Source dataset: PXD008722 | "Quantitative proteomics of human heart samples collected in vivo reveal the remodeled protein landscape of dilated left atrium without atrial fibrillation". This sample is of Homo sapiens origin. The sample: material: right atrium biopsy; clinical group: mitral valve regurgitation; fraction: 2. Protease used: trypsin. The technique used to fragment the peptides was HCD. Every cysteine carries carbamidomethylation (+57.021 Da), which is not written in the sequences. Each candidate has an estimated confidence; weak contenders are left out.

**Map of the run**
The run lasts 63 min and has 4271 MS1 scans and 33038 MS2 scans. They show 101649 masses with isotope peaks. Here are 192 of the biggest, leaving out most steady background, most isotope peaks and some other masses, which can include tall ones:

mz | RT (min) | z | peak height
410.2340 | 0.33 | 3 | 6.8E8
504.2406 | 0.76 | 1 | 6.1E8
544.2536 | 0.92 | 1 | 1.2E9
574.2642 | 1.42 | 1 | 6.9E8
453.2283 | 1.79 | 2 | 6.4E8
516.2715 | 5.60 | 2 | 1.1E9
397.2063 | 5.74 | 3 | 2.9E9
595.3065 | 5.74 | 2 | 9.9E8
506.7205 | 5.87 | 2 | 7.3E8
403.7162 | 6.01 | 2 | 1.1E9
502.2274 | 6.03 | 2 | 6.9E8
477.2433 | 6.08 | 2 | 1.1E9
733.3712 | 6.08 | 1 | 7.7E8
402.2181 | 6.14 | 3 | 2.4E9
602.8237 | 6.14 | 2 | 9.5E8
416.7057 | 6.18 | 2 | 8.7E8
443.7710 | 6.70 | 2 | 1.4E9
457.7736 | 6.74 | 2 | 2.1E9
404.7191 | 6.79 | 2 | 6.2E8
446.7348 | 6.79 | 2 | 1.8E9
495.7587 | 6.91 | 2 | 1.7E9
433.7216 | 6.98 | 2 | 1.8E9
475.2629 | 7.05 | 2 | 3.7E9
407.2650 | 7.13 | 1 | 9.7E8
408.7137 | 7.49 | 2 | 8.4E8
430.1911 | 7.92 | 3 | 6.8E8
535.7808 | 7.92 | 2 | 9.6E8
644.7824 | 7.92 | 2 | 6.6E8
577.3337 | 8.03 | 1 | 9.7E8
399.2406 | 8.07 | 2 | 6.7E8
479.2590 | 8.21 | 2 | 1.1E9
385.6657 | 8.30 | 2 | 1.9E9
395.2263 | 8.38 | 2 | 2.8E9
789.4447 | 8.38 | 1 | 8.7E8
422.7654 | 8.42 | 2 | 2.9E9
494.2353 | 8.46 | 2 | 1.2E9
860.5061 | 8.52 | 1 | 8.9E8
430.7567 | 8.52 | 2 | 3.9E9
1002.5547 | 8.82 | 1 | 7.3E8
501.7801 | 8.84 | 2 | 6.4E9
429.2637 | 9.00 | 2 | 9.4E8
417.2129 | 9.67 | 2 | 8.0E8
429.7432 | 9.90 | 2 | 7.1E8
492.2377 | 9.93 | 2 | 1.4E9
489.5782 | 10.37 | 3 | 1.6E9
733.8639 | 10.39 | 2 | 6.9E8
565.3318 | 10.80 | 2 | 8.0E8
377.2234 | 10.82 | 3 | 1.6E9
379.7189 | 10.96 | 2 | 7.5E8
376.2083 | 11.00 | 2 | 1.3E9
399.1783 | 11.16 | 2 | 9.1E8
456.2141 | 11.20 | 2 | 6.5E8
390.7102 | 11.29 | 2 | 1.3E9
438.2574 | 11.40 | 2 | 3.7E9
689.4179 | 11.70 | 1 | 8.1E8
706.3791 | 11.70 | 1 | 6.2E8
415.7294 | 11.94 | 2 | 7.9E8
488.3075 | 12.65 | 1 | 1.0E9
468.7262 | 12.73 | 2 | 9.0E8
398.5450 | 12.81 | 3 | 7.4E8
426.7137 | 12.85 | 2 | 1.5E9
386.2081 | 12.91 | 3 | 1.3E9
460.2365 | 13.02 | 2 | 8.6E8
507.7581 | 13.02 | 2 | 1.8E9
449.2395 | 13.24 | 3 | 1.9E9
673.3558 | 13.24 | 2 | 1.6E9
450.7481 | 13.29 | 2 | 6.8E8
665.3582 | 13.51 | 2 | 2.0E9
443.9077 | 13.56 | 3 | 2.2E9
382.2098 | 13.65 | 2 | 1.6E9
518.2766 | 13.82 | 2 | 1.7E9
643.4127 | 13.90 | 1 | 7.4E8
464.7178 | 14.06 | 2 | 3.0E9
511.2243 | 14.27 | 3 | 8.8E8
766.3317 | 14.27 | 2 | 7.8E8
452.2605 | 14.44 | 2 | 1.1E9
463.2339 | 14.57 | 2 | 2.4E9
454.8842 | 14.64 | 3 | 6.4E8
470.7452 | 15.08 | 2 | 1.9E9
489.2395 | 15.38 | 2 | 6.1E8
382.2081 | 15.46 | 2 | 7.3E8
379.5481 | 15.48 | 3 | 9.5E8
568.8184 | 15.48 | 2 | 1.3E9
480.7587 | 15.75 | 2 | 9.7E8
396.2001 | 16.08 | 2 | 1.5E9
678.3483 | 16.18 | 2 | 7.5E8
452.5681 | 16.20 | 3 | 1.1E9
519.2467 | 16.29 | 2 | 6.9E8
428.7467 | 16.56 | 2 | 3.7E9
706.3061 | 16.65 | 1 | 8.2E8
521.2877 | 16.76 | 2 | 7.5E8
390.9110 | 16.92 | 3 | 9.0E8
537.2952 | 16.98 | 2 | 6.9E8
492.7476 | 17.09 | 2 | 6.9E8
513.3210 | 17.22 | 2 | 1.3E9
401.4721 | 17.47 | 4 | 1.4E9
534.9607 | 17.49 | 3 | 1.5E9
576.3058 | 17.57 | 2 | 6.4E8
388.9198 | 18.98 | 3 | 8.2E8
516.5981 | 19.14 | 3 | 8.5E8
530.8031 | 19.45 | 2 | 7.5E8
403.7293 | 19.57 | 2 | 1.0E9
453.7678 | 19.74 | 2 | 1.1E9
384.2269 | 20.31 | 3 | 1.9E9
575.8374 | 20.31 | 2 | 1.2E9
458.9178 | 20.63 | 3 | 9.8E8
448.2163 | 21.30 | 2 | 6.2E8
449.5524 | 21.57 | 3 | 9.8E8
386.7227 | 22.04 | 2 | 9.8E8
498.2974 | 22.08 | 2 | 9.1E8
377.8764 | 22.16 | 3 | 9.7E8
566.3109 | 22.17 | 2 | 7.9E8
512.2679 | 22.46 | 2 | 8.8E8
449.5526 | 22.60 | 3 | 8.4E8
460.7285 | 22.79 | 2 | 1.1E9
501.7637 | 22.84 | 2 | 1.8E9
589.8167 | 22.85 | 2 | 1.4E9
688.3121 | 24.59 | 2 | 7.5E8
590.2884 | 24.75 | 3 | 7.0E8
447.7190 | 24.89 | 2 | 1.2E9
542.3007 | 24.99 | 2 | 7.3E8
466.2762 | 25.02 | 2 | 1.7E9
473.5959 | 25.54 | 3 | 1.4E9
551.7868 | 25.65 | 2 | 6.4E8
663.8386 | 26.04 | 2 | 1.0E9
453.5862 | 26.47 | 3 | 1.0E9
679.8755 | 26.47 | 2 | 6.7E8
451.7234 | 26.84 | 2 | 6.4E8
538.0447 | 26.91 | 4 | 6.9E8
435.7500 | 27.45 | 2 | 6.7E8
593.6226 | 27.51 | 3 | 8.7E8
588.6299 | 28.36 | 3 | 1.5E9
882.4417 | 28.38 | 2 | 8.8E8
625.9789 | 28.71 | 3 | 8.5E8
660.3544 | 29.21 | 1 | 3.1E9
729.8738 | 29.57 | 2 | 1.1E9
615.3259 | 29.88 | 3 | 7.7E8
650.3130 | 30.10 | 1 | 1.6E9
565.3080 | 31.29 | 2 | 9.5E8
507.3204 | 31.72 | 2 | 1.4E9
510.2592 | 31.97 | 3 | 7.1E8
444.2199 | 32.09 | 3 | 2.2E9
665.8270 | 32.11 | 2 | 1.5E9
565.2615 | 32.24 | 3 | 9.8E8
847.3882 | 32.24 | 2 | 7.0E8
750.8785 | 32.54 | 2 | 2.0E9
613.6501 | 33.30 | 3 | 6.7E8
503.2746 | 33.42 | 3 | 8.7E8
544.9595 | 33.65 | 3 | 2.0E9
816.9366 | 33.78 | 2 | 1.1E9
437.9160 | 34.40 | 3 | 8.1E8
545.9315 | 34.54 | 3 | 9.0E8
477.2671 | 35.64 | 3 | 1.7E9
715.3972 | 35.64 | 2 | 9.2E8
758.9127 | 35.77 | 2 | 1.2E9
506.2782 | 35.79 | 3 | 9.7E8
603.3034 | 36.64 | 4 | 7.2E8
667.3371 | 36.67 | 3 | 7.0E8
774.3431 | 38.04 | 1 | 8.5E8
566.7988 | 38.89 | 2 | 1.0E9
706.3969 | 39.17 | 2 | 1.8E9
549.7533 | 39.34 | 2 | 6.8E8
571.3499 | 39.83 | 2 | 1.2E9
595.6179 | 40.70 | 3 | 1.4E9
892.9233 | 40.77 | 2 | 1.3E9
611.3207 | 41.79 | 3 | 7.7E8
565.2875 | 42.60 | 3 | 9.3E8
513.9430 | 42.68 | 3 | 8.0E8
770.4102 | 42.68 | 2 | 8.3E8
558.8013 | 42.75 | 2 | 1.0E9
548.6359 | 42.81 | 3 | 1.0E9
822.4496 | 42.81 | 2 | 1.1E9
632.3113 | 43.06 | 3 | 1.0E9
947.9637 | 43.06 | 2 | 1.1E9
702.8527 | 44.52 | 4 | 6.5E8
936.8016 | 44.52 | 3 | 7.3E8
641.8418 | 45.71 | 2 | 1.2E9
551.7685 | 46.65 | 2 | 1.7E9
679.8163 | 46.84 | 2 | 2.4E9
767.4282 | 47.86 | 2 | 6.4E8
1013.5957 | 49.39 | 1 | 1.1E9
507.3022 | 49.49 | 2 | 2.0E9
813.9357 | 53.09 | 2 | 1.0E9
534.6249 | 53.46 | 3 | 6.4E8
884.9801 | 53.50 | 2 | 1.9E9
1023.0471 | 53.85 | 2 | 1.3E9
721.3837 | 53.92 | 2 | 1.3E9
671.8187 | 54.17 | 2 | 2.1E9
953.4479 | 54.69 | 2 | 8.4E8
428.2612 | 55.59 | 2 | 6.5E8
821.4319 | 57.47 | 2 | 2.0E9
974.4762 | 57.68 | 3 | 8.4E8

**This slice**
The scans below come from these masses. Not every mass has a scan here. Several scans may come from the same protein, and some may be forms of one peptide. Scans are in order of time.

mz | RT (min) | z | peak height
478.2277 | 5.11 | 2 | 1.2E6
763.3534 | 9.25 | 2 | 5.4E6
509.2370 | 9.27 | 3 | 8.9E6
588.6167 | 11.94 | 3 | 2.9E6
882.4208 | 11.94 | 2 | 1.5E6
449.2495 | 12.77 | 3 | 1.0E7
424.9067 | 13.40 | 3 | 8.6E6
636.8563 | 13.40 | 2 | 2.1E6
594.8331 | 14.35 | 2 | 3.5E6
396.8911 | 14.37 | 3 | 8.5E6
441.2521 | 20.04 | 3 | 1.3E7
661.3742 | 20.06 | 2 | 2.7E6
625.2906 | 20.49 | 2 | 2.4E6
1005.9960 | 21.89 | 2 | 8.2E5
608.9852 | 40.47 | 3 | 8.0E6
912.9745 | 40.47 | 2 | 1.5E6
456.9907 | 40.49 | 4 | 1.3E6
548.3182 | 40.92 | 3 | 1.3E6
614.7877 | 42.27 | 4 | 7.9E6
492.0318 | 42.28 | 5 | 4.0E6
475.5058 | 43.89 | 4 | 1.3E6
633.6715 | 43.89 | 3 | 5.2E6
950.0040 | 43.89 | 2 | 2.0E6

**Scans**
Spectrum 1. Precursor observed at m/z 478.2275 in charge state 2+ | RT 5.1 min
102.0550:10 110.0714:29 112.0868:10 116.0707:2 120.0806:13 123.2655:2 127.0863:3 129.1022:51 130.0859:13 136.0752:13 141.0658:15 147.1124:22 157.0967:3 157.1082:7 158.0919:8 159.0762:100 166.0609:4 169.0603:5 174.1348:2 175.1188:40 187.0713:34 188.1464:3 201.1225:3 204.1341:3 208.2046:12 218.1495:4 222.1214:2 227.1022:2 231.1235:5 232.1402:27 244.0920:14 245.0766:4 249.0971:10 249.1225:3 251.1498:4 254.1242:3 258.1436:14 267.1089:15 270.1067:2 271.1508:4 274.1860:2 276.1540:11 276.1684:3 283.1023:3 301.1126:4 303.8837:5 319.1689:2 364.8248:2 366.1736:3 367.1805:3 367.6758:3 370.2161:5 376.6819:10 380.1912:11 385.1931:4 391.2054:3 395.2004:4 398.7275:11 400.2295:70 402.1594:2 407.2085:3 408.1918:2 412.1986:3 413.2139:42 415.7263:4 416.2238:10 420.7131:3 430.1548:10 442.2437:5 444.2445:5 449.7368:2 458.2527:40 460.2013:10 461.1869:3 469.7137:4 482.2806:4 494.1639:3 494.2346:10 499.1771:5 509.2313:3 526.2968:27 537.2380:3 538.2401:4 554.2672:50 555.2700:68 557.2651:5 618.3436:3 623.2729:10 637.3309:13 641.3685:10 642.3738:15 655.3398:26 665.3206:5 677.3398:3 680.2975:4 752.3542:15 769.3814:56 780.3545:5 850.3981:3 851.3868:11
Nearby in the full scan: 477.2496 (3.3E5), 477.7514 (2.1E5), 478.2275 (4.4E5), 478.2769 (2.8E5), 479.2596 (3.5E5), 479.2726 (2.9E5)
Candidate peptides:
1) DANEIHEK (confident)
Assigned peaks: 159.0762 [a2], 769.3814 [y6], 129.1022 [y1-H2O], 413.2139 [y3], 187.0713 [b2], 110.0714 [imm. H], 526.2968 [y4], 655.3398 [y5], 147.1124 [y1], 752.3542 [y6-NH3], 258.1436 [y2-H2O], 130.0859 [y1-NH3], 637.3309 [y5-H2O], 380.1912 [int. EIH], 276.1540 [y2], 430.1548 [b4], 102.0550 [imm. E], 494.2346 [int. NEIH], 376.6819 [y6-NH3²⁺], 169.0603 [b2-H2O], 301.1126 [b3], 395.2004 [y3-H2O], 469.7137 [parent-NH3²⁺], 680.2975 [b6], 385.1931 [y6²⁺], 412.1986 [y7-NH3²⁺], 420.7131 [y7²⁺], 509.2313 [int. EIHE], 283.1023 [b3-H2O], 319.1689 [y5-H2O²⁺], 402.1594 [a4]

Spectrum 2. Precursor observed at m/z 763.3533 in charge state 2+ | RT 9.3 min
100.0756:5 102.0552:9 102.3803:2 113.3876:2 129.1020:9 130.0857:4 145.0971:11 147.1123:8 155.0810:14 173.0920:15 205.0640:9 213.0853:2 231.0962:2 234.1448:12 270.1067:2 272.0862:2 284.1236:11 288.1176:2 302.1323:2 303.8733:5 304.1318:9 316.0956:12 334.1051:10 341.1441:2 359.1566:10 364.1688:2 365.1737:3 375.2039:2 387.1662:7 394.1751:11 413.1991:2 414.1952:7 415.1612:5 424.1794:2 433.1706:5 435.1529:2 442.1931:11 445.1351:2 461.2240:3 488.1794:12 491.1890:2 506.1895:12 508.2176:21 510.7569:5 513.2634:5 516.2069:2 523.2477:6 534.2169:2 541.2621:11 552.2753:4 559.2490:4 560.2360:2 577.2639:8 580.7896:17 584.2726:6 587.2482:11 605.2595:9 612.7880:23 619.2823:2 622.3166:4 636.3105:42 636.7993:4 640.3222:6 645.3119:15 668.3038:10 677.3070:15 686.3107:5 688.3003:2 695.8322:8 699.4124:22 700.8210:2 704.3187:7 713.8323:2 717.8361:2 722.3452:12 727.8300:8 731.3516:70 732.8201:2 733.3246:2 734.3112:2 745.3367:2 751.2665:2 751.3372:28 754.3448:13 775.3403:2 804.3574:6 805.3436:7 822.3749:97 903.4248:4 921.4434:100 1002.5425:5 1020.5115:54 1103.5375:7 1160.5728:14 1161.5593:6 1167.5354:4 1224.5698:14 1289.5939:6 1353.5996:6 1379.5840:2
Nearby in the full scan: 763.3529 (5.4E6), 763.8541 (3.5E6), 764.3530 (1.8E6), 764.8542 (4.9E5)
Candidate peptides:
1) ATEGM[Oxidation]VVADKNCSK (confident)
Assigned peaks: 921.4434 [y8], 822.3749 [y7], 731.3516 [parent-CH4SO²⁺], 1020.5115 [y9], 636.3105 [y5], 751.3372 [y6], 612.7880 [y11²⁺], 508.2176 [y4], 580.7896 [y11-CH4SO²⁺], 677.3070 [y12²⁺], 645.3119 [y12-CH4SO²⁺], 173.0920 [b2], 1224.5698 [y11], 1160.5728 [y11-CH4SO], 155.0810 [b2-H2O], 754.3448 [parent-H2O²⁺], 488.1794 [b5-H2O], 234.1448 [y2], 316.0956 [int. EGM[Oxidation]-H2O], 506.1895 [b5], 541.2621 [b6-CH4SO], 145.0971 [a2], 394.1751 [y3], 587.2482 [b6-H2O], 284.1236 [b3-H2O], 442.1931 [b5-CH4SO], 334.1051 [int. EGM[Oxidation]], 668.3038 [y12-H2O²⁺], 359.1566 [b4], 205.0640 [int. GM[Oxidation]], 605.2595 [b6], 304.1318 [int. GM[Oxidation]V], 102.0552 [imm. E], 129.1020 [y1-H2O], 577.2639 [a6], 695.8322 [y13-CH4SO²⁺], 147.1123 [y1], 727.8300 [y13²⁺], 805.3436 [y7-NH3], 704.3187 [b7], 804.3574 [y7-H2O], 584.2726 [y10²⁺], 1353.5996 [y12], 686.3107 [b7-H2O], 433.1706 [int. EGM[Oxidation]V], 510.7569 [y9²⁺], 903.4248 [y8-H2O], 130.0857 [y1-NH3], 552.2753 [y10-CH4SO²⁺], 1167.5354 [y10], 461.2240 [y8²⁺], 288.1176 [int. TEG], 733.3246 [y6-H2O], 270.1067 [int. TEG-H2O], 341.1441 [b4-H2O], 734.3112 [y6-NH3], 619.2823 [y5-NH3], 302.1323 [b3], 213.0853 [int. TE-H2O], 231.0962 [int. TE], 1379.5840 [b13], 491.1890 [y4-NH3], 435.1529 [int. TEGM[Oxidation]]

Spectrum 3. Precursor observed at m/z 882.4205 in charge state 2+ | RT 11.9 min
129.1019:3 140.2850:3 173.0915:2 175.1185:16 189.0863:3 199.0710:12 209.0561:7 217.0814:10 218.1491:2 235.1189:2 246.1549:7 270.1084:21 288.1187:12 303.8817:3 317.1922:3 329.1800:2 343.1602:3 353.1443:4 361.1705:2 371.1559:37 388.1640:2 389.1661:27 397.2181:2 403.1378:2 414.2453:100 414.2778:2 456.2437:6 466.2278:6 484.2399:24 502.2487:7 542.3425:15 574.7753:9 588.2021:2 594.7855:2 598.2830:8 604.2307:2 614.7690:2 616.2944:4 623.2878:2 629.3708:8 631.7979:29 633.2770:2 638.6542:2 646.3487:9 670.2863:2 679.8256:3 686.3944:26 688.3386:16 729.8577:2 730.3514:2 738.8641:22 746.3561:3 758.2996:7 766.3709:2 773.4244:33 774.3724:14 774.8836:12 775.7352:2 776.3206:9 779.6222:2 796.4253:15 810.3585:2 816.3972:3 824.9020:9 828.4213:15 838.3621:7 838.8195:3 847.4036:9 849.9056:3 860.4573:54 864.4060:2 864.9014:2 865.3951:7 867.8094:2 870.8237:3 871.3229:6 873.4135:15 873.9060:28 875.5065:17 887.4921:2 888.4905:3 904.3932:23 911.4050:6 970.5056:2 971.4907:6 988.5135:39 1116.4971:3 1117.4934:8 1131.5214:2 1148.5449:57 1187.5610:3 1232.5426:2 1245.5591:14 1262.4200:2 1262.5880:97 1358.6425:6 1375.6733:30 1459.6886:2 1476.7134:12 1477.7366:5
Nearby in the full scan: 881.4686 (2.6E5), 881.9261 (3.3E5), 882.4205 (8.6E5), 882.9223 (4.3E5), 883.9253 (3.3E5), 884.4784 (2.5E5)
Candidate peptides:
1) DTATLNCQSSGSKPAAR (confident)
Assigned peaks: 414.2453 [y4], 1262.5880 [y12], 1148.5449 [y11], 860.4573 [y9], 988.5135 [y10], 371.1559 [b4-H2O], 773.4244 [y8], 1375.6733 [y13], 631.7979 [y12²⁺], 873.9060 [parent-NH3²⁺], 389.1661 [b4], 686.3944 [y7], 484.2399 [b5-H2O], 738.8641 [y14²⁺], 270.1084 [b3-H2O], 175.1185 [y1], 688.3386 [y13²⁺], 873.4135 [parent-H2O²⁺], 542.3425 [y5], 1245.5591 [y12-NH3], 1476.7134 [y14], 199.0710 [b2-H2O], 288.1187 [b3], 217.0814 [b2], 824.9020 [y16²⁺], 574.7753 [y11²⁺], 776.3206 [b7], 629.3708 [y6], 598.2830 [b6-H2O], 502.2487 [b5], 246.1549 [y2], 1358.6425 [y13-NH3], 971.4907 [y10-NH3], 616.2944 [b6], 679.8256 [y13-NH3²⁺], 816.3972 [y16-NH3²⁺], 317.1922 [y3], 189.0863 [a2], 397.2181 [y4-NH3], 1459.6886 [y14-NH3], 173.0915 [int. TA], 623.2878 [y12-NH3²⁺], 1131.5214 [y11-NH3], 970.5056 [y10-H2O], 361.1705 [a4], 730.3514 [y14-NH3²⁺], 388.1640 [int. LNC], 403.1378 [int. NCQ], 729.8577 [y14-H2O²⁺], 329.1800 [int. TLN]

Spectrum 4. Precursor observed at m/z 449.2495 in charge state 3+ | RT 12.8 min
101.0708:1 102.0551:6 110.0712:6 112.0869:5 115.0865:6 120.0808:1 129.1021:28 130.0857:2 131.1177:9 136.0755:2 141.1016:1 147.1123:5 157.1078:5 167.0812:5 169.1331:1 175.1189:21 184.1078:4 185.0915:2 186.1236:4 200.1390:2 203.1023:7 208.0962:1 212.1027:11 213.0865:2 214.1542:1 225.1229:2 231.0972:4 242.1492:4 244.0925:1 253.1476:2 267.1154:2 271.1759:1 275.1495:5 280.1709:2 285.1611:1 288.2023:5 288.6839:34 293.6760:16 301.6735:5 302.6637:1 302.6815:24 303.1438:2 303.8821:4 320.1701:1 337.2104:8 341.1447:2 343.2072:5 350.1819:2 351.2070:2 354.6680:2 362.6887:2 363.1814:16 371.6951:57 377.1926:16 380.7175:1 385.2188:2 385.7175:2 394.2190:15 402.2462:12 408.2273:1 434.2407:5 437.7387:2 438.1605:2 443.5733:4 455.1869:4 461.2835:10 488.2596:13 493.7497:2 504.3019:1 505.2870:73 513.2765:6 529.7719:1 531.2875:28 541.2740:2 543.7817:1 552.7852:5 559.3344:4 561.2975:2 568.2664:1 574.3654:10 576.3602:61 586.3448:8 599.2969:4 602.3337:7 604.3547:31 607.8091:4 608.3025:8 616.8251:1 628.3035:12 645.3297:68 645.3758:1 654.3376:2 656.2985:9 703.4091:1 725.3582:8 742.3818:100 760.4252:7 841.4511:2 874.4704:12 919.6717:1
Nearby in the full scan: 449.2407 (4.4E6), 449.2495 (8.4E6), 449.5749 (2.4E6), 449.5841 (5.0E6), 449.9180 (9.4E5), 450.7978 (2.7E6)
Candidate peptides:
1) RYGKVPNENIR (confident)
Assigned peaks: 742.3818 [y6], 505.2870 [b4], 645.3297 [y5], 576.3602 [a5], 371.6951 [y6²⁺], 604.3547 [b5], 531.2875 [y4], 302.6815 [b5²⁺], 175.1189 [y1], 363.1814 [y6-NH3²⁺], 293.6760 [b5-H2O²⁺], 377.1926 [b3], 488.2596 [b4-NH3], 402.2462 [y3], 628.3035 [y5-NH3], 212.1027 [int. PN], 586.3448 [b5-H2O], 725.3582 [y6-NH3], 102.0551 [imm. E], 513.2765 [y4-H2O], 112.0869 [imm. R-NH3], 157.1078 [y1-H2O], 288.2023 [y2], 186.1236 [int. GK], 443.5733 [parent-NH3³⁺], 455.1869 [int. PNEN], 184.1078 [int. PN-CO], 341.1447 [int. PNE], 841.4511 [y7], 253.1476 [b4²⁺], 351.2070 [b6²⁺], 136.0755 [imm. Y], 385.2188 [y3-NH3], 362.6887 [y6-H2O²⁺], 303.1438 [b2-NH3], 408.2273 [b7²⁺], 529.7719 [b9²⁺], 244.0925 [int. NE], 320.1701 [b2], 271.1759 [y2-NH3]

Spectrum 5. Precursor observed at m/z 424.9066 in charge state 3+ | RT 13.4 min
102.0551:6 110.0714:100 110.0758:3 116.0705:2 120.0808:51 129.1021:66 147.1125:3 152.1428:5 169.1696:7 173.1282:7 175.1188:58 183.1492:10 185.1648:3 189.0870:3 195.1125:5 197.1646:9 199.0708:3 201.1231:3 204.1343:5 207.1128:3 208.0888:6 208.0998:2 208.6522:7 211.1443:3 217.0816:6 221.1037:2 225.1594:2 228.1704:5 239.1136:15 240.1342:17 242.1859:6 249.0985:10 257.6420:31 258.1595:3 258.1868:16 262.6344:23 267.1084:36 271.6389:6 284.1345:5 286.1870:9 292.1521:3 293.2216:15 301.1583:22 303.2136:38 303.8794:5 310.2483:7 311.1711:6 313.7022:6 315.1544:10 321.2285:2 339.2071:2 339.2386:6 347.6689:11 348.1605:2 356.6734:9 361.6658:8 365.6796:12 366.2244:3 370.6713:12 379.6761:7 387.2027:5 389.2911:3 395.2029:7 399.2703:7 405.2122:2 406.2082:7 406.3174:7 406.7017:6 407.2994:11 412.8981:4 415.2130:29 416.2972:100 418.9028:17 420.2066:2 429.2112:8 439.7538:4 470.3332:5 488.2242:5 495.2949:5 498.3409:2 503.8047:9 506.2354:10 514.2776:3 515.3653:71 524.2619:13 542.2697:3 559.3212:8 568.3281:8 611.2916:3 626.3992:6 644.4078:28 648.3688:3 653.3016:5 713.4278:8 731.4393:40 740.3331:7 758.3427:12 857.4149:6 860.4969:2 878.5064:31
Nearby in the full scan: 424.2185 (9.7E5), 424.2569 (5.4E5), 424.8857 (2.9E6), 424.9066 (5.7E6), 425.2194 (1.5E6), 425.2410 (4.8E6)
Candidate peptides:
1) HEKFSEVLKR (confident)
Assigned peaks: 110.0714 [imm. H], 416.2972 [y3], 515.3653 [y4], 175.1188 [y1], 120.0808 [imm. F], 731.4393 [y6], 303.2136 [y2], 267.1084 [b2], 878.5064 [y7], 644.4078 [y5], 262.6344 [b4-H2O²⁺], 418.9028 [parent-H2O³⁺], 258.1868 [y4²⁺], 239.1136 [a2], 524.2619 [b4-H2O], 758.3427 [b6], 370.6713 [b6-H2O²⁺], 315.1544 [b5²⁺], 249.0985 [b2-H2O], 503.8047 [y8²⁺], 286.1870 [y2-NH3], 568.3281 [y9²⁺], 559.3212 [y9-H2O²⁺], 713.4278 [y6-H2O], 429.2112 [b7²⁺], 379.6761 [b6²⁺], 740.3331 [b6-H2O], 399.2703 [y3-NH3], 395.2029 [b3], 208.6522 [y3²⁺], 102.0551 [imm. E], 217.0816 [int. SE], 313.7022 [y5-H2O²⁺], 271.6389 [b4²⁺], 626.3992 [y5-H2O], 242.1859 [int. LK], 857.4149 [b7], 495.2949 [y8-NH3²⁺], 387.2027 [int. EKF-H2O], 439.7538 [y7²⁺], 514.2776 [a4], 366.2244 [y6²⁺], 542.2697 [b4], 189.0870 [int. SE-CO], 611.2916 [b5-H2O], 199.0708 [int. SE-H2O], 860.4969 [y7-H2O], 420.2066 [b7-H2O²⁺], 405.2122 [int. EKF], 498.3409 [y4-NH3]

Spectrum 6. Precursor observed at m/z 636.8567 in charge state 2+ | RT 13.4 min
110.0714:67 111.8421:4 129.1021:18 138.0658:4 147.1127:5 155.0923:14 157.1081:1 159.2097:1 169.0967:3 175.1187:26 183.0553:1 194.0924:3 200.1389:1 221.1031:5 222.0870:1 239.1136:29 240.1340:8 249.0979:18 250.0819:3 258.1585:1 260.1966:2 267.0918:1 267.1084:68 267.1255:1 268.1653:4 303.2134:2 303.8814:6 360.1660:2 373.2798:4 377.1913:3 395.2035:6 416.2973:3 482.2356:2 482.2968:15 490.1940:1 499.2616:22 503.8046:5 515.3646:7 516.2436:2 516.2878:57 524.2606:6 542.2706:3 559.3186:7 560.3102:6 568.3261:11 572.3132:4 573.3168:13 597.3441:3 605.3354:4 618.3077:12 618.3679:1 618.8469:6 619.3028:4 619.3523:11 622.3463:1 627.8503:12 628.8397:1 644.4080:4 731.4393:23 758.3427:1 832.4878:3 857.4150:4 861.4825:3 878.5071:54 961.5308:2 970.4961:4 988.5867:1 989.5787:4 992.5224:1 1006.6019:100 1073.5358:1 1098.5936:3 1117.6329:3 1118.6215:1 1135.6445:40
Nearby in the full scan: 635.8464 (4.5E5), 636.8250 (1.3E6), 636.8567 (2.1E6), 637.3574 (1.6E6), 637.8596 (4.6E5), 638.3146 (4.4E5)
The same neutral mass as scan 5, at another charge and at about the same time. Recurring here: that scan's y2, y3, y4, y5, y6, y7, y8²⁺ and y9²⁺.
Candidate peptides:
1) HEKFSEVLKR (confident)
Assigned peaks: 1006.6019 [y8], 267.1084 [b2], 110.0714 [imm. H], 878.5071 [y7], 1135.6445 [y9], 239.1136 [a2], 175.1187 [y1], 731.4393 [y6], 249.0979 [b2-H2O], 627.8503 [parent-H2O²⁺], 568.3261 [y9²⁺], 559.3186 [y9-H2O²⁺], 515.3646 [y4], 395.2035 [b3], 524.2606 [b4-H2O], 503.8046 [y8²⁺], 970.4961 [b8], 857.4150 [b7], 644.4080 [y5], 989.5787 [y8-NH3], 1098.5936 [b9], 377.1913 [b3-H2O], 861.4825 [y7-NH3], 542.2706 [b4], 1117.6329 [y9-H2O], 416.2973 [y3], 303.2134 [y2], 988.5867 [y8-H2O], 758.3427 [b6], 1118.6215 [y9-NH3], 157.1081 [y1-H2O]

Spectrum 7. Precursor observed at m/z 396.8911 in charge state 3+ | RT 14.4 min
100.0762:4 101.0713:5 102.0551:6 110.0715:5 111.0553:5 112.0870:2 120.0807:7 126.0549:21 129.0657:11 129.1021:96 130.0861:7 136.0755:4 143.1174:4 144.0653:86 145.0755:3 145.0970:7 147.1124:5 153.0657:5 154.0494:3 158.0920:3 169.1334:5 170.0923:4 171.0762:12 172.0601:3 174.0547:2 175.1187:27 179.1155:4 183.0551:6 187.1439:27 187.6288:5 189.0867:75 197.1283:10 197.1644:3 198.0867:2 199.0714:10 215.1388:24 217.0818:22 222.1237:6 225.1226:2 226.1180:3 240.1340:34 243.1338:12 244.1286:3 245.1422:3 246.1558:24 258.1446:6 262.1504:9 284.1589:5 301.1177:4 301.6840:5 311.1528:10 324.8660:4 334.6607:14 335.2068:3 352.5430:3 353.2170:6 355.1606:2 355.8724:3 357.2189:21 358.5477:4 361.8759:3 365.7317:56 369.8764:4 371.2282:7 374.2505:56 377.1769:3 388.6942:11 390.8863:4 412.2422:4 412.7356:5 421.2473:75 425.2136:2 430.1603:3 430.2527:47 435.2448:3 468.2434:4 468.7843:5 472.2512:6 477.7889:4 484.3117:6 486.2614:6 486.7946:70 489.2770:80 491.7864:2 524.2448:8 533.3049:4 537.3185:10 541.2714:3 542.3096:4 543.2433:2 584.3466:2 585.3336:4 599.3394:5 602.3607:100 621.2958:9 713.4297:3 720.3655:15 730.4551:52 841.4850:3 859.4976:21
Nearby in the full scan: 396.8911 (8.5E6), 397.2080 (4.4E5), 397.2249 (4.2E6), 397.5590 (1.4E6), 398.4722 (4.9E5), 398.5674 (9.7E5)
Candidate peptides:
1) DTLEKIDKAR (confident)
Assigned peaks: 602.3607 [y5], 489.2770 [y4], 189.0867 [a2], 421.2473 [y7-H2O²⁺], 486.7946 [y8²⁺], 365.7317 [y6²⁺], 374.2505 [y3], 730.4551 [y6], 430.2527 [y7²⁺], 240.1340 [int. EK-H2O], 175.1187 [y1], 187.1439 [int. TL-CO], 215.1388 [int. TL], 246.1558 [y2], 217.0818 [b2], 859.4976 [y7], 243.1338 [int. LE], 197.1283 [int. TL-H2O], 199.0714 [b2-H2O], 537.3185 [y9²⁺], 371.2282 [int. LEK], 484.3117 [int. LEKI], 258.1446 [int. EK], 102.0551 [imm. E], 353.2170 [int. LEK-H2O], 301.6840 [y5²⁺], 187.6288 [y3²⁺], 179.1155 [y3-NH3²⁺], 324.8660 [y8³⁺], 585.3336 [y5-NH3], 477.7889 [y8-H2O²⁺], 390.8863 [parent-H2O³⁺], 358.5477 [y9³⁺], 713.4297 [y6-NH3], 841.4850 [y7-H2O], 245.1422 [y4²⁺], 244.1286 [int. DK], 158.0920 [y1-NH3], 225.1226 [int. LE-H2O], 112.0870 [imm. R-NH3], 584.3466 [y5-H2O]

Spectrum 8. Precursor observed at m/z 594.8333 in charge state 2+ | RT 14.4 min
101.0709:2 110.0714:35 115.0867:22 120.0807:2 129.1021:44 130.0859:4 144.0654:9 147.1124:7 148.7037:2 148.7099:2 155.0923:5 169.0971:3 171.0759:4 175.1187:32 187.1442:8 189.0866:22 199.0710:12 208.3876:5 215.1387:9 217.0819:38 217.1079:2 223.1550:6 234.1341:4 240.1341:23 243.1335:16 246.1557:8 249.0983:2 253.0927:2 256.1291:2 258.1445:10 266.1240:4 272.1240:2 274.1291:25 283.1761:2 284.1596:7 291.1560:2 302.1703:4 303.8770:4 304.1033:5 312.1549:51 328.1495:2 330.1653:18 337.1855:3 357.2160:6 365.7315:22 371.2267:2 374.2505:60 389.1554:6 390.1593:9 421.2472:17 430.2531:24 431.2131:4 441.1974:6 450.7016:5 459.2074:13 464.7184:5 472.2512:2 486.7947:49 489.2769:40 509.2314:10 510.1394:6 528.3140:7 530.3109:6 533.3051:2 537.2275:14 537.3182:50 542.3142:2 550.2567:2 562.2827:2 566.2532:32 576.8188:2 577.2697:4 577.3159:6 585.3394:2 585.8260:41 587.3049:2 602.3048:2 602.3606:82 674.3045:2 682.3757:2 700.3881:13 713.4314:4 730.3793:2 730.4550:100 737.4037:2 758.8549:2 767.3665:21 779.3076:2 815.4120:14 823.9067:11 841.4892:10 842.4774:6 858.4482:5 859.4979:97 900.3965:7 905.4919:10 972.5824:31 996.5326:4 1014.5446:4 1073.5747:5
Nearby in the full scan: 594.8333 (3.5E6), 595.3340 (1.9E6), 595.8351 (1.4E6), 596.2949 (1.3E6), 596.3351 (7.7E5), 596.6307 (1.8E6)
The same neutral mass as scan 7, at another charge and at about the same time. The peaks in common include that scan's y4, y5, y6, y6²⁺, y7, y7²⁺, y8²⁺ and y9²⁺.
Candidate peptides:
1) DTLEKIDKAR (confident)
Assigned peaks: 730.4550 [y6], 859.4979 [y7], 602.3606 [y5], 374.2505 [y3], 312.1549 [b3-H2O], 537.3182 [y9²⁺], 486.7947 [y8²⁺], 585.8260 [parent-H2O²⁺], 489.2769 [y4], 217.0819 [b2], 175.1187 [y1], 972.5824 [y8], 430.2531 [y7²⁺], 240.1341 [int. EK-H2O], 189.0866 [a2], 365.7315 [y6²⁺], 330.1653 [b3], 421.2472 [y7-H2O²⁺], 243.1335 [int. LE], 815.4120 [b7], 700.3881 [b6], 459.2074 [b4], 199.0710 [b2-H2O], 258.1445 [int. EK], 841.4892 [y7-H2O], 215.1387 [int. TL], 187.1442 [int. TL-CO], 246.1557 [y2], 528.3140 [y9-H2O²⁺], 842.4774 [y7-NH3], 357.2160 [y6-NH3²⁺], 441.1974 [b4-H2O], 713.4314 [y6-NH3], 1014.5446 [b9], 431.2131 [a4], 302.1703 [a3], 996.5326 [b9-H2O], 371.2267 [int. LEK], 682.3757 [b6-H2O], 585.3394 [y5-NH3], 587.3049 [b5]

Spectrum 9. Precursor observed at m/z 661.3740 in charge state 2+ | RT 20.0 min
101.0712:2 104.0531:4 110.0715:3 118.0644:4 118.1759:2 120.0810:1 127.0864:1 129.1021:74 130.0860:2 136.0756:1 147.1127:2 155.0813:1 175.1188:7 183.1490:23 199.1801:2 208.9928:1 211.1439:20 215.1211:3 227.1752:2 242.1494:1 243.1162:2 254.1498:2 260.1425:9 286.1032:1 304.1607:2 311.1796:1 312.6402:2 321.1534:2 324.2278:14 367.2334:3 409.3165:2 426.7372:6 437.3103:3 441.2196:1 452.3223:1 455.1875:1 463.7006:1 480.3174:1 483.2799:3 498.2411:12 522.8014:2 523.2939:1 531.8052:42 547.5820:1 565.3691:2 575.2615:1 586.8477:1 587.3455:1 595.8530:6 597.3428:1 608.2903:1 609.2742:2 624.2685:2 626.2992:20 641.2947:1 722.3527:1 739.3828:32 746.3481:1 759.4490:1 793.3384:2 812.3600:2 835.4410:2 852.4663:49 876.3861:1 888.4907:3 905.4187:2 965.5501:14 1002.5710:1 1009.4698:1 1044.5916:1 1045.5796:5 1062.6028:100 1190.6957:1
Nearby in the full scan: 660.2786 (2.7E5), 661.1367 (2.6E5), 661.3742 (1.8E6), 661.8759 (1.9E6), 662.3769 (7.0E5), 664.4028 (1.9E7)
Candidate peptides:
1) MKPILLQGHER (confident)
Assigned peaks: 1062.6028 [y9], 852.4663 [y7], 531.8052 [y9²⁺], 739.3828 [y6], 183.1490 [int. PI-CO], 211.1439 [int. PI], 626.2992 [y5], 324.2278 [int. PIL], 965.5501 [y8], 498.2411 [y4], 260.1425 [b2], 175.1188 [y1], 426.7372 [y7²⁺], 595.8530 [y10²⁺], 1045.5796 [y9-NH3], 104.0531 [imm. M], 110.0715 [imm. H], 437.3103 [int. PILL], 483.2799 [y8²⁺], 243.1162 [b2-NH3], 609.2742 [y5-NH3], 835.4410 [y7-NH3], 304.1607 [y2], 522.8014 [y9-H2O²⁺], 227.1752 [int. IL], 101.0712 [imm. Q], 199.1801 [int. IL-CO], 565.3691 [int. PILLQ], 608.2903 [y5-H2O], 1044.5916 [y9-H2O], 523.2939 [y9-NH3²⁺], 452.3223 [int. KPIL], 1190.6957 [y10], 587.3455 [y10-NH3²⁺], 722.3527 [y6-NH3], 441.2196 [y3], 242.1494 [int. LQ], 586.8477 [y10-H2O²⁺]

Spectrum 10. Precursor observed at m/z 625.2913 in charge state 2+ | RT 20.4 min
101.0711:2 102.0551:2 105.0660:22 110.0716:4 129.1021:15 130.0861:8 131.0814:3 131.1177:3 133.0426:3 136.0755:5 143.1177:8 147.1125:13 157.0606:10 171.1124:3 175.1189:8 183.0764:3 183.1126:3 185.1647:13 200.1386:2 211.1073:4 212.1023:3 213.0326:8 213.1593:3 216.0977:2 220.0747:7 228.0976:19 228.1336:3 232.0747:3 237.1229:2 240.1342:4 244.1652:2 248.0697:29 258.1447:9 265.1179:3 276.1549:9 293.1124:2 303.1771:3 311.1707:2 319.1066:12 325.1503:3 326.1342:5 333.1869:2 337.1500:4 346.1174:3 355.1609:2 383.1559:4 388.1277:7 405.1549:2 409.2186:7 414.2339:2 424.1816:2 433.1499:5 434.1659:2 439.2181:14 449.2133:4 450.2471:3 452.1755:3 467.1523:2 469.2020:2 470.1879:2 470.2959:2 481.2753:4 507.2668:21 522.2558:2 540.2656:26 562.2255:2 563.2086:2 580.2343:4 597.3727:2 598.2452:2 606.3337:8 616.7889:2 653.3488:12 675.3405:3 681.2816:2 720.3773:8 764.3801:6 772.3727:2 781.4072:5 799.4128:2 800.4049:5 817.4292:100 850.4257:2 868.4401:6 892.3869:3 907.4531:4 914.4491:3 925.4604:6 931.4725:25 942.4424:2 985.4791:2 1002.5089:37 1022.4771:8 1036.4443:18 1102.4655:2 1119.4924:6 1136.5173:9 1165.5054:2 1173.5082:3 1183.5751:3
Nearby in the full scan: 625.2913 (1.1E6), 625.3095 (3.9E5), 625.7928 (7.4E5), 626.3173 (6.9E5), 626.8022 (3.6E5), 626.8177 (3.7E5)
Candidate peptides:
1) SCANPNVGFQR (confident)
Assigned peaks: 817.4292 [y7], 1002.5089 [y9], 248.0697 [b2], 931.4725 [y8], 507.2668 [y4], 319.1066 [b3], 175.1189 [y1], 606.3337 [y5], 720.3773 [y6], 409.2186 [y7²⁺], 220.0747 [a2], 800.4049 [y7-NH3], 433.1499 [b4], 212.1023 [int. NP], 133.0426 [imm. C(cam)], 914.4491 [y8-NH3], 450.2471 [y3], 346.1174 [int. CAN], 303.1771 [y2], 232.0747 [int. CA], 311.1707 [int. PNV], 101.0711 [imm. Q], 985.4791 [y9-NH3], 405.1549 [a4]

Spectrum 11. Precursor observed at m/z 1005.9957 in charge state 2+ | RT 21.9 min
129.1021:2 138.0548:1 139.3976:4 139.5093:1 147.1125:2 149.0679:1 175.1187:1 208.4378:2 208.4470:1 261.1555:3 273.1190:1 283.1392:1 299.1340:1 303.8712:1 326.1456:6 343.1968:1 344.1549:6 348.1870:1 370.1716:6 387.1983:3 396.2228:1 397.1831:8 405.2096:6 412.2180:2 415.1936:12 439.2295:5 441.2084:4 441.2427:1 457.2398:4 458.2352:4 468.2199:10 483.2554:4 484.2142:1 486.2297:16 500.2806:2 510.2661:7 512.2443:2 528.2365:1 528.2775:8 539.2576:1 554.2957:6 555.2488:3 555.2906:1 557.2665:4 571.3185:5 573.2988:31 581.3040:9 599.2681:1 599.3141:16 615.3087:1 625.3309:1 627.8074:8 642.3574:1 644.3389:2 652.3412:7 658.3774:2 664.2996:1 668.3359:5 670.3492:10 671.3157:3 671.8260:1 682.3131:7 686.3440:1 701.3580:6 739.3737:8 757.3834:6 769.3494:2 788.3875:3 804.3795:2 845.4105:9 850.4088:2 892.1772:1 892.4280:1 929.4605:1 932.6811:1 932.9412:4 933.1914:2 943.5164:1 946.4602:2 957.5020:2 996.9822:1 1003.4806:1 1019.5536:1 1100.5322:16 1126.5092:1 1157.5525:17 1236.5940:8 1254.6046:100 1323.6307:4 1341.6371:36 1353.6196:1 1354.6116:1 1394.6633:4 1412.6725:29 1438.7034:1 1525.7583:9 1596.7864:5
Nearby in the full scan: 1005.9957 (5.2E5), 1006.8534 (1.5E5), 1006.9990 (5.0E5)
Candidate peptides:
1) AASGGAALASPGPGTGSGAPAGSGGK (confident)
Assigned peaks: 1254.6046 [y16], 1341.6371 [y17], 573.2988 [y7], 1412.6725 [y18], 1157.5525 [y15], 486.2297 [b7], 599.3141 [b8], 1100.5322 [y14], 415.1936 [b6], 468.2199 [b7-H2O], 670.3492 [b9], 845.4105 [y11], 1525.7583 [y19], 581.3040 [b8-H2O], 397.1831 [b6-H2O], 1236.5940 [y16-H2O], 627.8074 [y16²⁺], 739.3737 [b10-H2O], 652.3412 [b9-H2O], 344.1549 [b5], 757.3834 [b10], 370.1716 [int. PAGSG], 326.1456 [b5-H2O], 701.3580 [y9], 405.2096 [y5], 1596.7864 [y20], 571.3185 [a8], 458.2352 [y6-H2O], 1323.6307 [y17-H2O], 1394.6633 [y18-H2O], 387.1983 [y5-H2O], 261.1555 [y3], 788.3875 [y10], 147.1125 [y1], 129.1021 [y1-H2O], 644.3389 [y8], 946.4602 [y12], 348.1870 [y4], 273.1190 [int. ASGG], 642.3574 [a9], 555.2906 [y7-H2O], 343.1968 [int. ALAS], 1003.4806 [y13], 996.9822 [parent-H2O²⁺], 1438.7034 [b19]

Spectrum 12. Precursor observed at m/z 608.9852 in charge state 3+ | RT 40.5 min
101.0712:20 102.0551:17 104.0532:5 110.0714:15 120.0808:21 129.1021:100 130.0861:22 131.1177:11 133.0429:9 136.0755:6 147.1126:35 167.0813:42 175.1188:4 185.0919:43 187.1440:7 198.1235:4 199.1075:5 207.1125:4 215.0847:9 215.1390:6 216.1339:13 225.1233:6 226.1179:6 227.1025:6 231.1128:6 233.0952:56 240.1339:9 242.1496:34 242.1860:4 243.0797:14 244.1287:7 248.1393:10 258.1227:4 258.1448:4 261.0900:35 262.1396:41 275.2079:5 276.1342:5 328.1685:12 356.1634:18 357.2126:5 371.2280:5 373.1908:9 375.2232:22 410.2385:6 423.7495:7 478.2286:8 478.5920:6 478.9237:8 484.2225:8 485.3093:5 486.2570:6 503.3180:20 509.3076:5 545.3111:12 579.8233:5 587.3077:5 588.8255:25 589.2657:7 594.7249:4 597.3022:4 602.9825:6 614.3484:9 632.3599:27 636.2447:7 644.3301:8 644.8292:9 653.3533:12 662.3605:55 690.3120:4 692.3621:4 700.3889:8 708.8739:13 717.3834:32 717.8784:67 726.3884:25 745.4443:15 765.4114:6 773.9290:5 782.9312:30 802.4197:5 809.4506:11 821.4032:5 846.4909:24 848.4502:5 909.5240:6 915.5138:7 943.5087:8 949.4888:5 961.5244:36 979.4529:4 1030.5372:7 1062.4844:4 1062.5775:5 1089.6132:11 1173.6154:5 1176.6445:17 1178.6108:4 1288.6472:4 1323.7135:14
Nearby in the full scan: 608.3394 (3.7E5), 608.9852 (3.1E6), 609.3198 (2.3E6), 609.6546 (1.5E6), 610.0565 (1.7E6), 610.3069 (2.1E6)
Candidate peptides:
1) EMIQFSKDTLEKIDK (confident)
Assigned peaks: 129.1021 [y1-H2O], 717.8784 [y12-NH3²⁺], 233.0952 [a2], 662.3605 [y11²⁺], 262.1396 [y2], 961.5244 [y8], 261.0900 [b2], 147.1126 [y1], 242.1496 [int. IQ], 717.3834 [y12-H2O²⁺], 782.9312 [y13²⁺], 632.3599 [y5], 588.8255 [y10²⁺], 726.3884 [y12²⁺], 846.4909 [y7], 375.2232 [y3], 130.0861 [y1-NH3], 120.0808 [imm. F], 101.0712 [imm. Q], 503.3180 [y4], 356.1634 [b3-H2O], 1176.6445 [y10], 102.0551 [a1], 745.4443 [y6], 1323.7135 [y11], 243.0797 [b2-H2O], 216.1339 [int. SK], 653.3533 [y11-H2O²⁺], 545.3111 [y9²⁺], 1089.6132 [y9], 248.1393 [int. QF-CO], 614.3484 [y5-H2O], 240.1339 [int. EK-H2O], 373.1908 [int. MIQ], 478.2286 [int. FSKD], 484.2225 [b4-H2O], 943.5087 [y8-H2O], 423.7495 [y7²⁺], 244.1287 [y2-H2O], 187.1440 [int. TL-CO], 602.9825 [parent-H2O³⁺], 215.1390 [int. TL], 486.2570 [int. EKID], 371.2280 [int. LEK], 848.4502 [y14²⁺], 276.1342 [int. QF], 773.9290 [y13-H2O²⁺], 104.0532 [imm. M], 579.8233 [y10-H2O²⁺], 357.2126 [y3-H2O], 485.3093 [y4-H2O], 258.1448 [int. EK], 1062.4844 [b9-H2O], 597.3022 [b10²⁺], 242.1860 [int. KI], 198.1235 [int. SK-H2O], 979.4529 [b8]

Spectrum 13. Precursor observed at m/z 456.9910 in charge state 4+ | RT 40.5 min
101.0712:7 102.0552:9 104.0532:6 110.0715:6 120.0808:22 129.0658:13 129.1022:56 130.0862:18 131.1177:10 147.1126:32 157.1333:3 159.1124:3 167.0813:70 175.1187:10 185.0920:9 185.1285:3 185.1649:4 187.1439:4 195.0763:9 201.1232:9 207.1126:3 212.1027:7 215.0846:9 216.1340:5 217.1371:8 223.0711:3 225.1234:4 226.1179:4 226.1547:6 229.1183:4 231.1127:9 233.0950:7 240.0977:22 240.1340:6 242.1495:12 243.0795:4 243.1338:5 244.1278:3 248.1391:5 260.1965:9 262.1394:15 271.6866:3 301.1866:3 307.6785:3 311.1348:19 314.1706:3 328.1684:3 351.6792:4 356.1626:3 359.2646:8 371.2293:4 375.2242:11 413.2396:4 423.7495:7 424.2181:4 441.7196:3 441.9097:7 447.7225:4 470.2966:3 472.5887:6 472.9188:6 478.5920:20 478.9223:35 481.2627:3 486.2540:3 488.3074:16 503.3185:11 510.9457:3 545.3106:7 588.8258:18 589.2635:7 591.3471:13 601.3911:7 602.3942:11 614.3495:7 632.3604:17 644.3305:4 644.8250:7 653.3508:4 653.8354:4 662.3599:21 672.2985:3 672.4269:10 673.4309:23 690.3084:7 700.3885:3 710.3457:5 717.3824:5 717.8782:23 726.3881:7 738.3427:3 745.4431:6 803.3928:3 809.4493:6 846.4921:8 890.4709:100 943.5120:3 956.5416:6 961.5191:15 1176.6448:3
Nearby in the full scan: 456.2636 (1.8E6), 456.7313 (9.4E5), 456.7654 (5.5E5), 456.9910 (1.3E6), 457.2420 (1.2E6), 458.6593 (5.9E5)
The same neutral mass as scan 12, in a different charge state and at about the same time. Recurring here: scan 12's y7, y7²⁺, y8, y9²⁺, y10, y10²⁺, y11²⁺ and y12²⁺.
Candidate peptides:
1) EMIQFSKDTLEKIDK (confident)
Assigned peaks: 129.1022 [y1-H2O], 147.1126 [y1], 717.8782 [y12-NH3²⁺], 120.0808 [imm. F], 662.3599 [y11²⁺], 588.8258 [y10²⁺], 130.0862 [y1-NH3], 632.3604 [y5], 262.1394 [y2], 961.5191 [y8], 503.3185 [y4], 375.2242 [y3], 102.0552 [a1], 846.4921 [y7], 614.3495 [y5-H2O], 545.3106 [y9²⁺], 101.0712 [imm. Q], 726.3881 [y12²⁺], 441.9097 [y11³⁺], 423.7495 [y7²⁺], 233.0950 [a2], 745.4431 [y6], 104.0532 [imm. M], 717.3824 [y12-H2O²⁺], 653.3508 [y11-H2O²⁺], 243.0795 [b2-H2O], 371.2293 [int. LEK], 244.1278 [y2-H2O], 943.5120 [y8-H2O], 1176.6448 [y10], 486.2540 [int. EKID], 481.2627 [y8²⁺], 307.6785 [y5-H2O²⁺], 356.1626 [b3-H2O]

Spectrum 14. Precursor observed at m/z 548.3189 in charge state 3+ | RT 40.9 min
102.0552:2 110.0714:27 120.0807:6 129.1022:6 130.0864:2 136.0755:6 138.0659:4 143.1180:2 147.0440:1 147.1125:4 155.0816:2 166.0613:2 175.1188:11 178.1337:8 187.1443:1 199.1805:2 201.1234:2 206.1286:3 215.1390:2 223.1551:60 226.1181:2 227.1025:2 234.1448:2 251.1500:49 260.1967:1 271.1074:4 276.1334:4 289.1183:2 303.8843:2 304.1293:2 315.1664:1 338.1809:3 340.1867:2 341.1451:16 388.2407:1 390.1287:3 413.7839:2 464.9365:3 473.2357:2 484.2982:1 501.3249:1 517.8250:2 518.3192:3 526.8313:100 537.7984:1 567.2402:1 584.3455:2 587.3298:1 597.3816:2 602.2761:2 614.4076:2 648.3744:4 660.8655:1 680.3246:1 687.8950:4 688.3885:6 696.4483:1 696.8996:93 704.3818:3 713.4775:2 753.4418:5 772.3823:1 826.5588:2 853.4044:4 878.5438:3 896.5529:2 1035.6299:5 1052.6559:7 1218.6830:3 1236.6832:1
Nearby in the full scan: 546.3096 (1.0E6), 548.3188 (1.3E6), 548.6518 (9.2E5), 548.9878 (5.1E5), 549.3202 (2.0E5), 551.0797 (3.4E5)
Candidate peptides:
1) HLPGADPELVLLGRR (confident)
Assigned peaks: 526.8313 [y9²⁺], 696.8996 [y13²⁺], 223.1551 [a2], 251.1500 [b2], 110.0714 [imm. H], 341.1451 [int. PGAD], 175.1188 [y1], 1052.6559 [y9], 688.3885 [y13-NH3²⁺], 1035.6299 [y9-NH3], 753.4418 [y14²⁺], 648.3744 [y12²⁺], 687.8950 [y13-H2O²⁺], 464.9365 [y13³⁺], 518.3192 [y9-NH3²⁺], 227.1025 [int. PE], 226.1181 [int. PGA], 102.0552 [imm. E], 413.7839 [y7²⁺], 517.8250 [y9-H2O²⁺], 155.0816 [int. PG], 597.3816 [y5-NH3], 340.1867 [int. PEL], 826.5588 [y7], 584.3455 [y10²⁺], 614.4076 [y5], 713.4775 [y6], 567.2402 [int. PGADPE], 388.2407 [y3], 501.3249 [y4], 484.2982 [y4-NH3], 696.4483 [y6-NH3]

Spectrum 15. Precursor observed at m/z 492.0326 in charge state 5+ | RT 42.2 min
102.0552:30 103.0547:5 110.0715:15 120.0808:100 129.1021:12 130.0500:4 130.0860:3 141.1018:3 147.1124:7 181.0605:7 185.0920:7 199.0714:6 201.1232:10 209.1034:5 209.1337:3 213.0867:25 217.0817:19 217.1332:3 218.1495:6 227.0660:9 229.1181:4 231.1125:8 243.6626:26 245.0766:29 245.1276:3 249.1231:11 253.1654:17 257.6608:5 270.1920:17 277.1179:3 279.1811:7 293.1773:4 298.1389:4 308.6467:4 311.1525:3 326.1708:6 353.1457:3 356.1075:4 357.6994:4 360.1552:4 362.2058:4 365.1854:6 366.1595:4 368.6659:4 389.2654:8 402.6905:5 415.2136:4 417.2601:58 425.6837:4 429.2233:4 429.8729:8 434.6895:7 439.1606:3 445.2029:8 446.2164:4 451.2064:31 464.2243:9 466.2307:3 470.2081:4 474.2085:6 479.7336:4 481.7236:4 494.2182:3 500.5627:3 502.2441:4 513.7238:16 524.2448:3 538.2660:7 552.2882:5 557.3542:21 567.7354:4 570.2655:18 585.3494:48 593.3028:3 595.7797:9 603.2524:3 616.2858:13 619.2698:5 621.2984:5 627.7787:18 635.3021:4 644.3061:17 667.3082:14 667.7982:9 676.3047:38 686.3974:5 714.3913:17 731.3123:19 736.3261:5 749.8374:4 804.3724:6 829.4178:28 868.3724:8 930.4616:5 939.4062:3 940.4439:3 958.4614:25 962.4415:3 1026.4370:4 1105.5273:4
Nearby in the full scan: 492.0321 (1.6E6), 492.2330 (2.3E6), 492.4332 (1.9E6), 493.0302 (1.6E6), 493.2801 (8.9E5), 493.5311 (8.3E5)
Candidate peptides:
1) LRFPAEDEFPDLSAHN[Deamidated]NHM[Oxidation]AK (fairly confident)
Assigned peaks: 120.0808 [imm. F], 417.2601 [b3], 585.3494 [b5], 676.3047 [y12²⁺], 451.2064 [y12³⁺], 102.0552 [imm. E], 245.0766 [int. ED], 829.4178 [b7], 958.4614 [b8], 213.0867 [int. PD], 557.3542 [a5], 731.3123 [y6], 217.0817 [int. ED-CO], 627.7787 [y11²⁺], 570.2655 [y10²⁺], 253.1654 [b2-NH3], 270.1920 [b2], 644.3061 [y12-CH4SO²⁺], 714.3913 [b6], 513.7238 [y9²⁺], 110.0715 [imm. H], 616.2858 [y5], 129.1021 [y1-H2O], 249.1231 [int. EF-CO], 201.1232 [y2-NH3], 595.7797 [y11-CH4SO²⁺], 227.0660 [int. ED-H2O], 667.7982 [y12-NH3²⁺], 868.3724 [y7], 389.2654 [a3], 185.0920 [int. PD-CO], 434.6895 [y7²⁺], 538.2660 [y10-CH4SO²⁺], 147.1124 [y1], 365.1854 [y3], 326.1708 [int. PDL], 804.3724 [y7-CH4SO], 218.1495 [y2], 686.3974 [a6], 621.2984 [int. PDLSAH], 552.2882 [y5-CH4SO], 257.6608 [b4²⁺], 402.6905 [y7-CH4SO²⁺], 209.1034 [int. AH], 930.4616 [a8], 619.2698 [y11-NH3²⁺], 502.2441 [y4], 293.1773 [b5²⁺], 298.1389 [int. PAE], 481.7236 [y9-CH4SO²⁺], 470.2081 [y8²⁺], 749.8374 [y13²⁺], 1026.4370 [y9], 357.6994 [b6²⁺], 479.7336 [b8²⁺], 360.1552 [int. FPD], 1105.5273 [b9], 308.6467 [y5²⁺], 229.1181 [int. DL], 415.2136 [b7²⁺], 366.1595 [y6²⁺], 217.1332 [int. FP-CO], 939.4062 [y8], 940.4439 [b8-H2O], 277.1179 [int. EF], 962.4415 [y9-CH4SO], 209.1337 [b3²⁺], 130.0860 [y1-NH3], 245.1276 [int. FP]

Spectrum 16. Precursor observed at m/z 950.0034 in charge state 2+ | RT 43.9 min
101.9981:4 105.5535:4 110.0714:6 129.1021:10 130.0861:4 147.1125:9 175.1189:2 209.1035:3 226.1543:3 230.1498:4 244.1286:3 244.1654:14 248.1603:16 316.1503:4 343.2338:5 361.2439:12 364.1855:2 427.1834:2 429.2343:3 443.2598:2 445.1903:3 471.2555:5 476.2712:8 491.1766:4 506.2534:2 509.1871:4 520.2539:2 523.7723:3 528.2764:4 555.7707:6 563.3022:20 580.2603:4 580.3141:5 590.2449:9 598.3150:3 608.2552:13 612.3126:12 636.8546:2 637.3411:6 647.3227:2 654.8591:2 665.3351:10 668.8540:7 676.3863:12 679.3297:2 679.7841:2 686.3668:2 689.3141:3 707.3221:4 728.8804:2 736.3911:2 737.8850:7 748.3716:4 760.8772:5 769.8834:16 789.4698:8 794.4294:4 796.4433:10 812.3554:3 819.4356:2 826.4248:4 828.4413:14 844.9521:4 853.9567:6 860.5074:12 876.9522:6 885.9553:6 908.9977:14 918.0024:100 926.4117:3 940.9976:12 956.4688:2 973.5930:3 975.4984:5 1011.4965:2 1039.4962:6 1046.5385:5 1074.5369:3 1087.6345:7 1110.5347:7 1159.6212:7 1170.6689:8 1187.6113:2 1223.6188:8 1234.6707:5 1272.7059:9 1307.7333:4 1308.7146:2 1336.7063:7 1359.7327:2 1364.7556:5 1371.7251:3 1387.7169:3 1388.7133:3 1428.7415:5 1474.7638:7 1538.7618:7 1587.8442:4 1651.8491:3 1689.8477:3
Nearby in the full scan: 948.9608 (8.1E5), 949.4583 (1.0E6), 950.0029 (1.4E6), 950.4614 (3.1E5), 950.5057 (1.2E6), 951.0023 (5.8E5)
Candidate peptides:
1) KN[Deamidated]GGLGHM[Oxidation]NIALLSDLTK (confident)
Assigned peaks: 918.0024 [parent-CH4SO²⁺], 563.3022 [y5], 769.8834 [b15²⁺], 248.1603 [y2], 828.4413 [y16²⁺], 612.3126 [b12²⁺], 361.2439 [y3], 676.3863 [y6], 940.9976 [parent-H2O²⁺], 860.5074 [y8], 129.1021 [y1-H2O], 665.3351 [b7], 796.4433 [y16-CH4SO²⁺], 1272.7059 [b13-CH4SO], 147.1125 [y1], 789.4698 [y7], 476.2712 [y4], 1170.6689 [y11-CH4SO], 1223.6188 [b12], 1538.7618 [b15], 1087.6345 [y10], 1474.7638 [b15-CH4SO], 1110.5347 [b11], 1159.6212 [b12-CH4SO], 1336.7063 [b13], 668.8540 [b13²⁺], 637.3411 [a7], 1039.4962 [b10], 885.9553 [y17²⁺], 555.7707 [b11²⁺], 876.9522 [b17²⁺], 853.9567 [y17-CH4SO²⁺], 110.0714 [imm. H], 1428.7415 [y13], 1046.5385 [b11-CH4SO], 471.2555 [b5], 343.2338 [y3-H2O], 760.8772 [b15-H2O²⁺], 1364.7556 [y13-CH4SO], 975.4984 [b10-CH4SO], 1234.6707 [y11], 230.1498 [y2-H2O], 1307.7333 [y12-CH4SO], 748.3716 [b8-CH4SO], 826.4248 [b16²⁺], 528.2764 [b6], 1587.8442 [b16-CH4SO], 130.0861 [y1-NH3], 316.1503 [int. LSD], 973.5930 [y9], 1651.8491 [b16], 244.1286 [b2], 926.4117 [b9], 429.2343 [int. LLSD], 1371.7251 [y12], 443.2598 [a5], 1359.7327 [b14-CH4SO], 520.2539 [b10²⁺], 1308.7146 [a13], 1011.4965 [a10], 647.3227 [b7-H2O], 686.3668 [y12²⁺], 819.4356 [y16-H2O²⁺]

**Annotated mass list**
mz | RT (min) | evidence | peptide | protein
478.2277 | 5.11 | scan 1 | DANEIHEK | CLIC6
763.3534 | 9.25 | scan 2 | ATEGM[Oxidation]VVADKNCSK | PSMB7
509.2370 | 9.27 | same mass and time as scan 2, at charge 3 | ATEGM[Oxidation]VVADKNCSK | PSMB7
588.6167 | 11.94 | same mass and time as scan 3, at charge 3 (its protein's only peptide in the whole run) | DTATLNCQSSGSKPAAR | CADM3 (rests on one peptide)
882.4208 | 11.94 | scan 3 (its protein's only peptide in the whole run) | DTATLNCQSSGSKPAAR | CADM3 (rests on one peptide)
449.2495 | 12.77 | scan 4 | RYGKVPNENIR | SMYD1
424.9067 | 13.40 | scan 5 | HEKFSEVLKR | CKB
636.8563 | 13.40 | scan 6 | HEKFSEVLKR | CKB
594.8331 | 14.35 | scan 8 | DTLEKIDKAR | SMYD1
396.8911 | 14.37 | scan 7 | DTLEKIDKAR | SMYD1
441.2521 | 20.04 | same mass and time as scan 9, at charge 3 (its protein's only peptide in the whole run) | MKPILLQGHER | EIF3I (rests on one peptide)
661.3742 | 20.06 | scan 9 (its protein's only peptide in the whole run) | MKPILLQGHER | EIF3I (rests on one peptide)
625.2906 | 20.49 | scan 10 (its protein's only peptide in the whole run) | SCANPNVGFQR | DUSP22 (rests on one peptide)
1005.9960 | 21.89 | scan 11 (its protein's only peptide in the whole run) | AASGGAALASPGPGTGSGAPAGSGGK | RASIP1 (rests on one peptide)
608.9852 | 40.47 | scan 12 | EMIQFSKDTLEKIDK | SMYD1
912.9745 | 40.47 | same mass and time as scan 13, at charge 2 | EMIQFSKDTLEKIDK | SMYD1
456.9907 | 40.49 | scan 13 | EMIQFSKDTLEKIDK | SMYD1
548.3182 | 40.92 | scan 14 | HLPGADPELVLLGRR | SELENOM
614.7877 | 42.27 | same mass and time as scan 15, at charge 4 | LRFPAEDEFPDLSAHN[Deamidated]NHM[Oxidation]AK | CKB
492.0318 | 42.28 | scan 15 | LRFPAEDEFPDLSAHN[Deamidated]NHM[Oxidation]AK | CKB
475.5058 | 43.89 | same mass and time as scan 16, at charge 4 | KN[Deamidated]GGLGHM[Oxidation]NIALLSDLTK | PRDX3
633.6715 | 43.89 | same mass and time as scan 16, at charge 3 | KN[Deamidated]GGLGHM[Oxidation]NIALLSDLTK | PRDX3
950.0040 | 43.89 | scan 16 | KN[Deamidated]GGLGHM[Oxidation]NIALLSDLTK | PRDX3

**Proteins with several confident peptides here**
- Scans 4, 7, 8, 12 and 13: 3 peptides of Histone-lysine N-methyltransferase SMYD1 (SMYD1, Q8NB12). These scans cover residues 95-105 and 304-320 of its 490 residues.
- Scans 5, 6 and 15: 2 peptides of Creatine kinase B-type (CKB, P12277). These scans cover residues 12-32 and 305-314 of its 381 residues.